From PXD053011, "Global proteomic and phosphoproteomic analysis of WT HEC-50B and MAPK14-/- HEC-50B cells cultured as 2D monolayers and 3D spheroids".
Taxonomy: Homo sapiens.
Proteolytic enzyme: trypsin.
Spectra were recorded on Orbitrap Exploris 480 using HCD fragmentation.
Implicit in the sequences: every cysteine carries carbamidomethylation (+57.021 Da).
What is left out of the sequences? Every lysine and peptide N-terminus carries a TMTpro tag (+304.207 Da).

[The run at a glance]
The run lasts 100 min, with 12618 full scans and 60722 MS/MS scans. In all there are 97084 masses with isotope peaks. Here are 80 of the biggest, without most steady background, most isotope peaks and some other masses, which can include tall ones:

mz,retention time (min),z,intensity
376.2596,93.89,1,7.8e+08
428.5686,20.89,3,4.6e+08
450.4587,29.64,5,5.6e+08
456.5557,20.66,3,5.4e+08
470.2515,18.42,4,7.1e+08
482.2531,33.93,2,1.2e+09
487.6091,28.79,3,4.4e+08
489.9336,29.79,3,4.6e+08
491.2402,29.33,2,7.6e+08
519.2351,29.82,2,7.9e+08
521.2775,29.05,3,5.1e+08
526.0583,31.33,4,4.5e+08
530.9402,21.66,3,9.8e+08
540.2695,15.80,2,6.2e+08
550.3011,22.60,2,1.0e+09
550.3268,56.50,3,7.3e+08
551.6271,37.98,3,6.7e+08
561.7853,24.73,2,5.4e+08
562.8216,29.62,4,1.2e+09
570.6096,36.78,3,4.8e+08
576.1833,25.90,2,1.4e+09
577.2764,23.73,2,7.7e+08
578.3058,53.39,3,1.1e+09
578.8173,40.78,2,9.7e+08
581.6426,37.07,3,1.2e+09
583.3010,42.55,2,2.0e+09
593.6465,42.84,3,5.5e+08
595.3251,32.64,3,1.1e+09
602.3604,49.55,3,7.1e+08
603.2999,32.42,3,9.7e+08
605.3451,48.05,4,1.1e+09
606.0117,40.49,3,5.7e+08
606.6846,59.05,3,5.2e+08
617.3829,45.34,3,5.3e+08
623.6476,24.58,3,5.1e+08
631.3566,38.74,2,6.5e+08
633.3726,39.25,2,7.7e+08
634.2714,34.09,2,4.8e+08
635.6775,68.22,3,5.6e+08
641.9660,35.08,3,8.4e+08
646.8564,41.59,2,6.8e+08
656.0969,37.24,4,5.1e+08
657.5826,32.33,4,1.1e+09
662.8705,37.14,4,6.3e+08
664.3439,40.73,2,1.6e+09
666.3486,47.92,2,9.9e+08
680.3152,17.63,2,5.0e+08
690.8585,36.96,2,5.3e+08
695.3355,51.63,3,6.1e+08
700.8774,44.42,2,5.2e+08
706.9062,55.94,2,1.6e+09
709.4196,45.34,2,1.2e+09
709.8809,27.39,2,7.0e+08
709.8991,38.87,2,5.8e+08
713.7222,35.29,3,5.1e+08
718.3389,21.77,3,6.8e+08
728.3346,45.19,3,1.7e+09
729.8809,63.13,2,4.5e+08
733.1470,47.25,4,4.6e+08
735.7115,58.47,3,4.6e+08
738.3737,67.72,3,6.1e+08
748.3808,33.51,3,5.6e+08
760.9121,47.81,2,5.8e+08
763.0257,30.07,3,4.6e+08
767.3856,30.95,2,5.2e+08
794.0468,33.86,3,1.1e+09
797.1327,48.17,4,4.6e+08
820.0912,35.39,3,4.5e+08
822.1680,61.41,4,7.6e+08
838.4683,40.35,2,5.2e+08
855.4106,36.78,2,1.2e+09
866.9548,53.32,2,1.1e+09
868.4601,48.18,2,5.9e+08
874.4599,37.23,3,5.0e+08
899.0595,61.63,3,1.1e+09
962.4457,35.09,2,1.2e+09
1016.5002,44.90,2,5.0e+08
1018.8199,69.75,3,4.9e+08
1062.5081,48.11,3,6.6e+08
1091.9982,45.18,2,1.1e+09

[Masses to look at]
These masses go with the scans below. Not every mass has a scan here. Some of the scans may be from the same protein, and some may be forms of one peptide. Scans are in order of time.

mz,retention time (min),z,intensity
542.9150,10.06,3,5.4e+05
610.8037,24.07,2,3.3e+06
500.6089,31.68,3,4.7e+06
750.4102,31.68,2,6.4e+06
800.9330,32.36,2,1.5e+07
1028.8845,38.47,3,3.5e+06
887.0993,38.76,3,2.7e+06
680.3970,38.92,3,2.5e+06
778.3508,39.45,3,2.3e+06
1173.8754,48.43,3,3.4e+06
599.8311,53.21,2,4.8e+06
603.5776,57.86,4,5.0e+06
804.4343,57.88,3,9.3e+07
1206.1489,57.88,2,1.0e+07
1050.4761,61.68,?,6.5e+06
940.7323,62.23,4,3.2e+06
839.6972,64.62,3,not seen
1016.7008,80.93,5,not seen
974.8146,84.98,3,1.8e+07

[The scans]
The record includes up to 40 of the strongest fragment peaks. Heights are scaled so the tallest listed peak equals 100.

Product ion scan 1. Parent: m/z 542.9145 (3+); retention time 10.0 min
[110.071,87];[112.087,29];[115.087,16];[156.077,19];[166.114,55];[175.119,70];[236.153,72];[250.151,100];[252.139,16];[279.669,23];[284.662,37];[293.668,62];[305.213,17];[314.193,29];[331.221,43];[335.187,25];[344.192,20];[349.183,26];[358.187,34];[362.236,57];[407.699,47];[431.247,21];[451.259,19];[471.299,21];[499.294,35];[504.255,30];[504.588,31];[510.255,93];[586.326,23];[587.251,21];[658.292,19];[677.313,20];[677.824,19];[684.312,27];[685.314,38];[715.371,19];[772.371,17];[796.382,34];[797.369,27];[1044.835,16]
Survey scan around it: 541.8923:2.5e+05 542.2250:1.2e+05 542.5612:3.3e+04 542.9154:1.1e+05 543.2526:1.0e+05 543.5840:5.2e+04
Peak assignments:
- y1, 175.119
- y2, 331.221
- y2++, 166.114
- y4++, 252.139
- b1, 362.236
- b2, 499.294
- b2++, 250.151
- b3, 586.326
- b3++, 293.668
- b4, 715.371
- b4++, 358.187
- y2-NH3, 314.193
- y9-H3PO4++, 407.699
- b3-H2O++, 284.662
- b4-H2O++, 349.183
- b12-H3PO4++, 677.824
- a2, 471.299
- parent-H3PO4+++, 510.255
- H immonium, 110.071
- R-NH3 immonium, 112.087
- intact tag, 305.213
Peptide: GHSEAGGGS[Phospho]GDRR - 0.99
Protein: Serine/threonine-protein kinase PAK 4 (PAK4, O96013)

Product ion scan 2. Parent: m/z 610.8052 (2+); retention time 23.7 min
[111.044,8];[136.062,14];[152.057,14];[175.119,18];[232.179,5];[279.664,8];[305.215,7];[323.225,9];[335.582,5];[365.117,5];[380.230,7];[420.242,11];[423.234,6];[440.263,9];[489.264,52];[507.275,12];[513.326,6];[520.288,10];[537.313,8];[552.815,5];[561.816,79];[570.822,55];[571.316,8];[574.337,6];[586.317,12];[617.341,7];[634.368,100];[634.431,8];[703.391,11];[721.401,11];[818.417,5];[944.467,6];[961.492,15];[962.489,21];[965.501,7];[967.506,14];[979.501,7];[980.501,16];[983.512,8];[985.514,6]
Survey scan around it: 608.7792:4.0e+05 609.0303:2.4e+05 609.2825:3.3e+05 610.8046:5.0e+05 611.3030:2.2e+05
Peak assignments:
- y1, 175.119
- y4, 440.263
- y5, 537.313
- y6, 634.368
- b1, 420.242
- y4-NH3, 423.234
- y5-NH3, 520.288
- y6-NH3, 617.341
- y7-H3PO4, 703.391
- b2-H3PO4, 489.264
- b3-H3PO4, 586.317
- parent-H3PO4++, 561.816
- intact tag, 305.215
Peptide: DS[Phospho]PPPPAR - 0.99
Protein: Serine/threonine-protein kinase PAK 4 (PAK4, O96013)

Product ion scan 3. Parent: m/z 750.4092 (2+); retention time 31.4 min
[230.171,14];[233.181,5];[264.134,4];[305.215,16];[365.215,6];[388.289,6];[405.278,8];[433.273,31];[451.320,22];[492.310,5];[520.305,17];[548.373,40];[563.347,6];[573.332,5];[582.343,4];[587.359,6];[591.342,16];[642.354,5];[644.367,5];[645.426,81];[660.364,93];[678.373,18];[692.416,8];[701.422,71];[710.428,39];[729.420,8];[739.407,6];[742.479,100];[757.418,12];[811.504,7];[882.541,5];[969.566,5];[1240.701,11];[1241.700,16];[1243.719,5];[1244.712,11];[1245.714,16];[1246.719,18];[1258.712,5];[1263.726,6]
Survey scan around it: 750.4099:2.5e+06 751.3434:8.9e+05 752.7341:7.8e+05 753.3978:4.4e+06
Peak assignments:
- y1, 451.320
- y2, 548.373
- y3, 645.426
- y4, 742.479
- b1, 433.273
- b2, 520.305
- b3, 591.342
- y5-H3PO4, 811.504
- y6-H3PO4, 882.541
- y7-H3PO4, 969.566
- b3-H2O, 573.332
- b4-H3PO4, 660.364
- b5-H3PO4, 757.418
- a1, 405.278
- a2, 492.310
- a3, 563.347
- parent-H3PO4++, 701.422
- intact tag, 305.215
Peptide: QSAS[Phospho]PPPK - 0.99
Protein: LINE-1 retrotransposable element ORF1 protein (L1RE1, Q9UN81)

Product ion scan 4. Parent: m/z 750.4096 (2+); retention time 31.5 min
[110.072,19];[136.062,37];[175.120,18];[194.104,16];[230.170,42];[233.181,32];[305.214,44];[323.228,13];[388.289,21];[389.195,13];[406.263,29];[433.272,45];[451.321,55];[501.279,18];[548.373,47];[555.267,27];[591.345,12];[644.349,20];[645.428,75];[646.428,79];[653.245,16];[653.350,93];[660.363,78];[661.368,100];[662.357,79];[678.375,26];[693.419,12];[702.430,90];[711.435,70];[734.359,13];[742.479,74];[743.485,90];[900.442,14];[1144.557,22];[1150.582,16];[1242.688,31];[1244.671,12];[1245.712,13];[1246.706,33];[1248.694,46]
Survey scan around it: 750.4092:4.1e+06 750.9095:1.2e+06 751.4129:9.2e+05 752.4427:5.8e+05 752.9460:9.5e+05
The same precursor as scan 3 and at about the same time. The peaks in common include scan 3's b1, b3, y1, y2, y3 and y4.
Peak assignments:
- y1, 451.321
- y2, 548.373
- y3, 645.428
- y4, 742.479
- b1, 433.272
- b3, 591.345
- b4-H3PO4, 660.363
- intact tag, 305.214
Peptide: QSAS[Phospho]PPPK - 0.99
Protein: LINE-1 retrotransposable element ORF1 protein (L1RE1, Q9UN81)

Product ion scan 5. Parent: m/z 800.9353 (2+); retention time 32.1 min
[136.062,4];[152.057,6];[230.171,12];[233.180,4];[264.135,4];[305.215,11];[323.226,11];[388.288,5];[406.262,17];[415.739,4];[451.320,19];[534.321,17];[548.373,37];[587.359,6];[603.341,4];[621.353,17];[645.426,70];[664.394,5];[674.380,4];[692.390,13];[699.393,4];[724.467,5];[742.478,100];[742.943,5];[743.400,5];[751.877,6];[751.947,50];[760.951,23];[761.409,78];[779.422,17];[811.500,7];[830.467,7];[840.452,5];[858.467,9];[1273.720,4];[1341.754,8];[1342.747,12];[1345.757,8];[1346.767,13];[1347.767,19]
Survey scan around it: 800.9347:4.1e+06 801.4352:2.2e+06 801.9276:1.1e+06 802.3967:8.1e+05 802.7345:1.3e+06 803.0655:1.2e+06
Relative to scan 4, this peptide measures about 101.05 Da heavier. Recurring here: that scan's y1, y2, y3 and y4. Shifted by that mass: that scan's b1 to 534.321 (b2 here), b3 to 692.390 (b4 here).
Peak assignments:
- y1, 451.320
- y2, 548.373
- y3, 645.426
- y4, 742.478
- b1, 406.262
- b2, 534.321
- b3, 621.353
- b4, 692.390
- y4-H2O, 724.467
- y5-H3PO4, 811.500
- b3-H2O, 603.341
- b4-H2O, 674.380
- b5-H3PO4, 761.409
- b6-H3PO4, 858.467
- a4, 664.394
- parent-H3PO4++, 751.947
- intact tag, 305.215
Peptide: TQSAS[Phospho]PPPK - 0.99
Protein: LINE-1 retrotransposable element ORF1 protein (L1RE1, Q9UN81)

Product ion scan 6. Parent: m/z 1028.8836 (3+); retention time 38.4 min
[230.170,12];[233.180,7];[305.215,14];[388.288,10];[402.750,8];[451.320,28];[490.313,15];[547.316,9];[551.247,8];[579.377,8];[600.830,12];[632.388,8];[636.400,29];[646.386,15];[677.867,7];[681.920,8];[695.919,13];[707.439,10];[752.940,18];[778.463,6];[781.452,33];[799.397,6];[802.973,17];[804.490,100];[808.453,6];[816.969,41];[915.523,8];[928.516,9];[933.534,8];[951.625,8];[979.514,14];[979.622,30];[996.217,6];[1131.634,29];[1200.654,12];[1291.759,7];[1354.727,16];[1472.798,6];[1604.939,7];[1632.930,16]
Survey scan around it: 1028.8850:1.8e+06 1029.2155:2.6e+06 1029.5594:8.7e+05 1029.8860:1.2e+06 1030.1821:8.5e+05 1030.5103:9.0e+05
Peak assignments:
- y1, 451.320
- y2, 579.377
- y3, 636.400
- y4, 707.439
- y5, 804.490
- y5++, 402.750
- y6, 933.534
- y8, 1131.634
- b2, 547.316
- b3, 979.622
- b3++, 490.313
- b6, 1291.759
- b6++, 646.386
- b7++, 695.919
- b8++, 752.940
- b9++, 781.452
- b10, 1632.930
- b10++, 816.969
- y6-H2O, 915.523
- y9-H3PO4, 1200.654
- y9-H3PO4++, 600.830
- y11-H3PO4, 1354.727
- y11-H3PO4++, 677.867
- b10-NH3++, 808.453
- b13-H3PO4++, 928.516
- a3, 951.625
- a10, 1604.939
- parent-H3PO4+++, 996.217
- intact tag, 305.215
Peptide: NQKPSQVNGAPGS[Phospho]PTEPAGQK - 0.99
Protein: Myb-binding protein 1A (MYBBP1A, Q9BQG0)

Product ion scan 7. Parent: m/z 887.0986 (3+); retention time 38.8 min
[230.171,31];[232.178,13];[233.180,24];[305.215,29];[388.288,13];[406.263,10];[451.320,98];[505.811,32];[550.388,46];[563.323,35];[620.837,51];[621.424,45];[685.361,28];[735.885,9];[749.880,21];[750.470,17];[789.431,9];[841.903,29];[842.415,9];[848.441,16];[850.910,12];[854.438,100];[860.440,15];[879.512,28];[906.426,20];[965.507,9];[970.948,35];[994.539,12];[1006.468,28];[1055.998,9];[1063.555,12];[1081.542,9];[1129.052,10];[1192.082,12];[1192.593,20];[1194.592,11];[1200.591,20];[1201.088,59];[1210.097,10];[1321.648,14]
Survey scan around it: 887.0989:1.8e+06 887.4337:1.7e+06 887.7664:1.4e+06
Peak assignments:
- y1, 451.320
- y2, 550.388
- y3, 621.424
- y4, 750.470
- y5, 879.512
- y6, 994.539
- b1, 406.263
- b4++, 505.811
- b5++, 563.323
- b6++, 620.837
- b7++, 685.361
- b8++, 749.880
- y7-H3PO4, 1063.555
- y8-H3PO4, 1192.593
- y9-H3PO4, 1321.648
- b10-H3PO4++, 841.903
- b11-H3PO4++, 906.426
- b12-H3PO4++, 970.948
- b13-H3PO4++, 1006.468
- b14-H3PO4++, 1055.998
- parent-H3PO4+++, 854.438
- intact tag, 305.215
Peptide: TKGDDDEES[Phospho]DEEAVK - 0.99
Protein: U4/U6 small nuclear ribonucleoprotein Prp3 (PRPF3, O43395)

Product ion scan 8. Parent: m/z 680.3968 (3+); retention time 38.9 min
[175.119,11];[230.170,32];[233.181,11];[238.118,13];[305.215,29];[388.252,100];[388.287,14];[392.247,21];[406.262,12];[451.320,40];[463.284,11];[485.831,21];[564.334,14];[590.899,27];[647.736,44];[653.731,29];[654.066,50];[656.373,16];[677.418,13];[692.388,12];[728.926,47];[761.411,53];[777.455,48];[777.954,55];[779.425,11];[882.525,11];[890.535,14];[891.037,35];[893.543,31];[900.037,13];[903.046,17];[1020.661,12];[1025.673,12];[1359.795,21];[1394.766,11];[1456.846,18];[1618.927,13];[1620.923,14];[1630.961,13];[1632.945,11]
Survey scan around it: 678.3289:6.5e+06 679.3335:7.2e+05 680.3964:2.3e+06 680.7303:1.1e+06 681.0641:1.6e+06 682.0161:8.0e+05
Peak assignments:
- y1, 451.320
- y3++, 485.831
- y5++, 590.899
- b1, 392.247
- b2, 463.284
- b3, 564.334
- b4, 692.388
- b5-H3PO4, 761.411
- parent-H3PO4+++, 647.736
- intact tag, 305.215
Peptide: SATQS[Phospho]PISKK - 0.99
Protein: Myb-binding protein 1A (MYBBP1A, Q9BQG0)

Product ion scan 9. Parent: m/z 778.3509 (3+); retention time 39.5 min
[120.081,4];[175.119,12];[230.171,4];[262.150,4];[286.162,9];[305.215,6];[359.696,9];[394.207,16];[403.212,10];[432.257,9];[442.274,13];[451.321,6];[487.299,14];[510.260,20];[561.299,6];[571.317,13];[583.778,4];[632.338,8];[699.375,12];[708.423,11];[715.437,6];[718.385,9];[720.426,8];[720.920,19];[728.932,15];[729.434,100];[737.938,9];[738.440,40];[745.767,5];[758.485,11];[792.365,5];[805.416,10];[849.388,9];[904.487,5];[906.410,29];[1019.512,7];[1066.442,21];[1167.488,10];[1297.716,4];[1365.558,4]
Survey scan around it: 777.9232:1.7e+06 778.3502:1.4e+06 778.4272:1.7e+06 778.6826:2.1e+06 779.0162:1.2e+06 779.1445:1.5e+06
Peak assignments:
- y1, 175.119
- y2, 262.150
- y4, 432.257
- y5, 561.299
- y6, 632.338
- y7, 792.365
- y8, 849.388
- y9, 906.410
- y10, 1066.442
- y11, 1167.488
- b1, 442.274
- b2, 571.317
- b2++, 286.162
- b3, 718.385
- b3++, 359.696
- b4, 805.416
- b4++, 403.212
- b5, 904.487
- b6, 1019.512
- b6++, 510.260
- b7++, 583.778
- y13-CH4SO, 1365.558
- b4-H2O++, 394.207
- F immonium, 120.081
- intact tag, 305.215
Peptide: HEFSVDM[Oxidation]TCGGCAEAVSR - 0.99
Protein: Copper transport protein ATOX1 (ATOX1, O00244)

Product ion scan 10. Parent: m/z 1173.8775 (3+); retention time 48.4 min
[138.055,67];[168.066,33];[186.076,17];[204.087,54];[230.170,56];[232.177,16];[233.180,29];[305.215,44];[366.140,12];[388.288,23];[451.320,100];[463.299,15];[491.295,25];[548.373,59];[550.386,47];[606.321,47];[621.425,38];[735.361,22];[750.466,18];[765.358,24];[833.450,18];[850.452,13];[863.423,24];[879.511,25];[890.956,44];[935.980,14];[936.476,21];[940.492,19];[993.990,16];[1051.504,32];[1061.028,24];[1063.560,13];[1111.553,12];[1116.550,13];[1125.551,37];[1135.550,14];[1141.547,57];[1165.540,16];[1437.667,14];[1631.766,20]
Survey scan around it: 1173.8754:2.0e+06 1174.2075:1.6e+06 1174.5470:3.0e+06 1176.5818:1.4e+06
Compared with scan 7, the neutral mass is about 860.34 Da heavier. The peaks in common include that scan's y1, y2, y3, y4 and y5. Shifted by that mass, divided by the ion's charge: scan 7's b4++ to 935.980 (b11++ here).
Peak assignments:
- y1, 451.320
- y2, 550.386
- y3, 621.425
- y4, 750.466
- y5, 879.511
- b1, 491.295
- b2, 606.321
- b3, 735.361
- b4, 863.423
- b6, 1051.504
- b7, 1165.540
- b11++, 935.980
- y7-H3PO4, 1063.560
- a1, 463.299
- intact tag, 305.215
- b11++ M+1, 936.476
Peptide: WDEQTSNTKGDDDEES[Phospho]DEEAVK - 0.99
Protein: U4/U6 small nuclear ribonucleoprotein Prp3 (PRPF3, O43395)

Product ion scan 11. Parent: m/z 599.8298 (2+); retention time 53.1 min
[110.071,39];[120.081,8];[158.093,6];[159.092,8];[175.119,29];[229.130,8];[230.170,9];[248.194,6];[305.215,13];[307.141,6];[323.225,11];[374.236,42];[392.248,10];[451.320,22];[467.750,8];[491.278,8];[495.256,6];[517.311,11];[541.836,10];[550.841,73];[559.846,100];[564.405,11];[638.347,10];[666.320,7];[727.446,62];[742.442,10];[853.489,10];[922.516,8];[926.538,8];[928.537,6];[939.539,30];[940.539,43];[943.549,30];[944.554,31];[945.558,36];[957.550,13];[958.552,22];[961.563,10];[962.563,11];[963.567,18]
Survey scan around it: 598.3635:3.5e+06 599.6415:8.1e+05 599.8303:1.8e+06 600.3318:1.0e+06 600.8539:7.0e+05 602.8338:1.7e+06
Peak assignments:
- y1, 175.119
- y5, 517.311
- y7, 727.446
- y1-NH3, 158.093
- y2-NH3, 229.130
- b5-H3PO4, 742.442
- parent-H3PO4++, 550.841
- intact tag, 305.215
Peptide: S[Phospho]PLSALAR - 0.99
Protein: Myb-binding protein 1A (MYBBP1A, Q9BQG0)

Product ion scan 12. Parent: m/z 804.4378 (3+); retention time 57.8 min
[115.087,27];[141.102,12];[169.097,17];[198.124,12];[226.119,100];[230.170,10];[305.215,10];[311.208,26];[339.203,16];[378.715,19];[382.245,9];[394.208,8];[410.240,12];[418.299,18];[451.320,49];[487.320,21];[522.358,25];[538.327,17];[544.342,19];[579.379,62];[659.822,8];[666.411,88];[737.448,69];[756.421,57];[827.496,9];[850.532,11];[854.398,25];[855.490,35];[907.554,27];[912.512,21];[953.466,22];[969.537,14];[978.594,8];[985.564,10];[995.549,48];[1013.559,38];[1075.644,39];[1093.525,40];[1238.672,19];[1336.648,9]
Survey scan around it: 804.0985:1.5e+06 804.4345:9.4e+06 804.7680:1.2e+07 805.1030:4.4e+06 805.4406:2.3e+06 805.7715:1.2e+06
Peak assignments:
- y1, 451.320
- y2, 522.358
- y3, 579.379
- y4, 666.411
- y5, 737.448
- y6, 850.532
- y7, 907.554
- y8, 978.594
- y9, 1075.644
- y9++, 538.327
- b1, 418.299
- b5, 854.398
- b6, 953.466
- b10, 1336.648
- b2-H3PO4, 487.320
- b3-H3PO4, 544.342
- b5-H3PO4, 756.421
- b6-H3PO4, 855.490
- b7-H3PO4, 912.512
- b8-H3PO4, 1013.559
- b8-H2O, 1093.525
- b10-H3PO4, 1238.672
- internal PA-CO, 141.102
- internal PA, 169.097
- internal PQ-CO, 198.124
- internal PQ, 226.119
- internal PAGL, 339.203
- internal PQPA, 394.208
- internal PAGLA, 410.240
- intact tag, 305.215
Peptide: LS[Phospho]GPDVGTPQPAGLASGAK - 0.90
Protein: Serine/threonine-protein kinase PAK 4 (PAK4, O96013)

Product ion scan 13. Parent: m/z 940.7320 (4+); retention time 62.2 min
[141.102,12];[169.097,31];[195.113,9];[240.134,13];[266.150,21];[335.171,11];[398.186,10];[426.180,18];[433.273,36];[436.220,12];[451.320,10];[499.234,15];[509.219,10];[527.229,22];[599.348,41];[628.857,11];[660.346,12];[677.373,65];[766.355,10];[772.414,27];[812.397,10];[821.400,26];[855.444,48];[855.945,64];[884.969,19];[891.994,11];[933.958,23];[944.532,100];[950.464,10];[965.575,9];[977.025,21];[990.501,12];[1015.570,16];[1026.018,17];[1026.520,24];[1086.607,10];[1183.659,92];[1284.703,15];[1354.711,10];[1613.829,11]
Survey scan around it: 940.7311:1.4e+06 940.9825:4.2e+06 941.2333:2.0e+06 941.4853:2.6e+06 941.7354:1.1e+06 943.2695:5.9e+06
Peak assignments:
- y7, 677.373
- y10, 944.532
- y11, 1015.570
- y12, 1086.607
- y13, 1183.659
- y14, 1284.703
- y18++, 855.444
- b2, 433.273
- b7, 950.464
- b14++, 821.400
- b16++, 933.958
- b17++, 990.501
- b18++, 1026.018
- y7-NH3, 660.346
- b4-H3PO4, 599.348
- b8-H3PO4, 965.575
- b11-H3PO4++, 628.857
- b14-H3PO4++, 772.414
- b14-H2O++, 812.397
- b16-H3PO4++, 884.969
- b18-H3PO4++, 977.025
- internal AP-CO, 141.102
- internal AP, 169.097
- internal PP, 195.113
- internal PAA, 240.134
- internal APP, 266.150
- internal PPAC, 426.180
- internal PPACT, 527.229
- y18++ M+1, 855.945
- b18++ M+1, 1026.520
Peptide: GAPS[Phospho]PGVLGPHASEPQLAPPACTPAAPAVPGPPGPR - 0.90
Protein: Serine/threonine-protein kinase PAK 4 (PAK4, O96013)

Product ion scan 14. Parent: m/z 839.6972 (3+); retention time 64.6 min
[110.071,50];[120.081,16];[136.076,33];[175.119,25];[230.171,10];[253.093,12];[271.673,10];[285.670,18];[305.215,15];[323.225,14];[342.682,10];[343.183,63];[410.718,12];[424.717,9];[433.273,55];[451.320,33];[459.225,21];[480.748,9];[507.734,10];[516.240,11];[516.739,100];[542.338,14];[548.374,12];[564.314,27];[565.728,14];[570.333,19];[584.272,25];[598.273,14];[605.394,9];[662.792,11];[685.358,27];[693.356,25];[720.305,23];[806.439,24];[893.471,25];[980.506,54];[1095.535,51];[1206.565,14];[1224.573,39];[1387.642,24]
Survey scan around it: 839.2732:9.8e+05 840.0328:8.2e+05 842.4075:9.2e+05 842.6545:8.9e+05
Peak assignments:
- y1, 175.119
- y4, 564.314
- y5, 693.356
- y6, 806.439
- y7, 893.471
- y8, 980.506
- y9, 1095.535
- y10, 1224.573
- y11, 1387.642
- b1, 433.273
- b2, 570.333
- b2++, 285.670
- b3, 685.358
- b3++, 343.183
- b4++, 424.717
- b6++, 565.728
- y10-H2O, 1206.565
- b5-H3PO4++, 459.225
- b6-H3PO4++, 516.739
- b7-H3PO4++, 598.273
- b8-H3PO4++, 662.792
- b9-H3PO4++, 720.305
- a2, 542.338
- internal HD, 253.093
- H immonium, 110.071
- F immonium, 120.081
- Y immonium, 136.076
- intact tag, 305.215
Peptide: QHDYS[Phospho]DYEDSSLEFLER - 0.99
Protein: PHD finger protein 20-like protein 1 (PHF20L1, A8MW92)

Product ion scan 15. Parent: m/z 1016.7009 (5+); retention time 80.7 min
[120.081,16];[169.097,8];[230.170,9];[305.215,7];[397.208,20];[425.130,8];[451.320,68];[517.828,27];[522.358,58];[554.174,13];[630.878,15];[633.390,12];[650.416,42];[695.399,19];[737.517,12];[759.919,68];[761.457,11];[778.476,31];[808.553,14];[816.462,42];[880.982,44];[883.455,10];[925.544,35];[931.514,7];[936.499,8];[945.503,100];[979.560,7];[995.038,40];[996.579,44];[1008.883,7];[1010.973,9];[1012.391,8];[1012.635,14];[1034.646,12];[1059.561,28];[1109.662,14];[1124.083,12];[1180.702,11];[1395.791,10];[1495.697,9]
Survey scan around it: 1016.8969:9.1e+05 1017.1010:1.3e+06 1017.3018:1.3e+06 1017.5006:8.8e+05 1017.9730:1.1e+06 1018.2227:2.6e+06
Peak assignments:
- y1, 451.320
- y2, 522.358
- y3, 650.416
- y4, 778.476
- y5, 925.544
- y6, 996.579
- y7, 1109.662
- y8, 1180.702
- y10, 1395.791
- b1, 737.517
- b2, 808.553
- b4, 1034.646
- b4++, 517.828
- b6++, 630.878
- b7++, 695.399
- b8++, 759.919
- b9++, 816.462
- b10++, 880.982
- b11++, 945.503
- b12++, 995.038
- b13++, 1059.561
- b14++, 1124.083
- y3-NH3, 633.390
- y6-NH3, 979.560
- b11-H2O++, 936.499
- b21-H3PO4++, 1495.697
- internal AP, 169.097
- internal DPAL, 397.208
- F immonium, 120.081
- intact tag, 305.215
Peptide: KAPEPEEEIEEVEES[Phospho]EDEGEDPALDSLSQAIAFQQAK - 0.75; or KAPEPEEEIEEVEESEDEGEDPALDS[Phospho]LSQAIAFQQAK - 0.25
Protein: Zinc finger CCHC-type and RNA-binding motif-containing protein 1 (ZCRB1, Q8TBF4)

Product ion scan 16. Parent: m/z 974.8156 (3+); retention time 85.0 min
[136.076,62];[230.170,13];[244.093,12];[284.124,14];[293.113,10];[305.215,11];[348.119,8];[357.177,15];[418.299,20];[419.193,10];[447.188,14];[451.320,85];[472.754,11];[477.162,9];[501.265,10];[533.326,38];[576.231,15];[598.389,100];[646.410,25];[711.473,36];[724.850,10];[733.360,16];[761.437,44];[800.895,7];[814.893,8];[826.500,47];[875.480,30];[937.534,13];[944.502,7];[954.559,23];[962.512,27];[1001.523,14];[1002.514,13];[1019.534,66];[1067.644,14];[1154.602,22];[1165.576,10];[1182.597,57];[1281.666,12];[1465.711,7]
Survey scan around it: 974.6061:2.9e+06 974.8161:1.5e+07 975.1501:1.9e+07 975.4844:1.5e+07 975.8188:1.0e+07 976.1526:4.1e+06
Peak assignments:
- y1, 451.320
- y2, 598.389
- y3, 711.473
- y4, 826.500
- y5, 954.559
- y6, 1067.644
- b1, 418.299
- b2, 533.326
- b3, 646.410
- b4, 761.437
- b5, 875.480
- b6, 962.512
- b7, 1019.534
- b8, 1182.597
- b9, 1281.666
- y5-NH3, 937.534
- b6-H2O, 944.502
- b7-H2O, 1001.523
- b7-NH3, 1002.514
- b8-NH3, 1165.576
- b11-H3PO4, 1465.711
- a8, 1154.602
- internal QD, 244.093
- internal YE, 293.113
- internal LQD, 357.177
- Y immonium, 136.076
- intact tag, 305.215
Peptide: IDIDNSGYVS[Phospho]DYELQDLFK - 0.99
Protein: Plastin-1 (PLS1, Q14651)

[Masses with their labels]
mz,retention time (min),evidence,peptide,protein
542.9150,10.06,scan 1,GHSEAGGGS[Phospho]GDRR,PAK4
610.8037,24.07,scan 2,DS[Phospho]PPPPAR,PAK4
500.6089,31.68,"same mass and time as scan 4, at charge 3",QSAS[Phospho]PPPK,L1RE1
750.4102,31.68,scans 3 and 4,QSAS[Phospho]PPPK,L1RE1
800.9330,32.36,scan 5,TQSAS[Phospho]PPPK,L1RE1
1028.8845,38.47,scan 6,NQKPSQVNGAPGS[Phospho]PTEPAGQK,MYBBP1A
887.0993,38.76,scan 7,TKGDDDEES[Phospho]DEEAVK,PRPF3
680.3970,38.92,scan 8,SATQS[Phospho]PISKK,MYBBP1A
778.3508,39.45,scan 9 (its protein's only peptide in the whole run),HEFSVDM[Oxidation]TCGGCAEAVSR,ATOX1 (rests on one peptide)
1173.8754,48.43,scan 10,WDEQTSNTKGDDDEES[Phospho]DEEAVK,PRPF3
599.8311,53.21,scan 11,S[Phospho]PLSALAR,MYBBP1A
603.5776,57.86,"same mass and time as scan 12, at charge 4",LS[Phospho]GPDVGTPQPAGLASGAK,PAK4
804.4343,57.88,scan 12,LS[Phospho]GPDVGTPQPAGLASGAK,PAK4
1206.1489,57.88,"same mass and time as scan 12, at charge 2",LS[Phospho]GPDVGTPQPAGLASGAK,PAK4
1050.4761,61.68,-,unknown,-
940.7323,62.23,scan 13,GAPS[Phospho]PGVLGPHASEPQLAPPACTPAAPAVPGPPGPR,PAK4
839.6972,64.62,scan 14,QHDYS[Phospho]DYEDSSLEFLER,PHF20L1
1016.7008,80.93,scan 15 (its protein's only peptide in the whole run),KAPEPEEEIEEVEES[Phospho]EDEGEDPALDSLSQAIAFQQAK (site uncertain),ZCRB1 (rests on one peptide)
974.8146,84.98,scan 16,IDIDNSGYVS[Phospho]DYELQDLFK,PLS1

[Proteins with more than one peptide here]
- Scans 1, 2, 12 and 13: 4 peptides of Serine/threonine-protein kinase PAK 4 (PAK4, O96013). These scans cover residues 103-110, 140-152, 180-198 and 255-290 of its 591 residues.
- Scans 3, 4 and 5: 2 peptides of LINE-1 retrotransposable element ORF1 protein (L1RE1, Q9UN81). These scans cover residues 14-22 of its 338 residues.
- Scans 6, 8 and 11: 3 peptides of Myb-binding protein 1A (MYBBP1A, Q9BQG0). These scans cover residues 1159-1168, 1255-1275 and 1290-1297 of its 1328 residues.
- Scans 7 and 10: 2 peptides of U4/U6 small nuclear ribonucleoprotein Prp3 (PRPF3, O43395). These scans cover residues 604-625 of its 683 residues.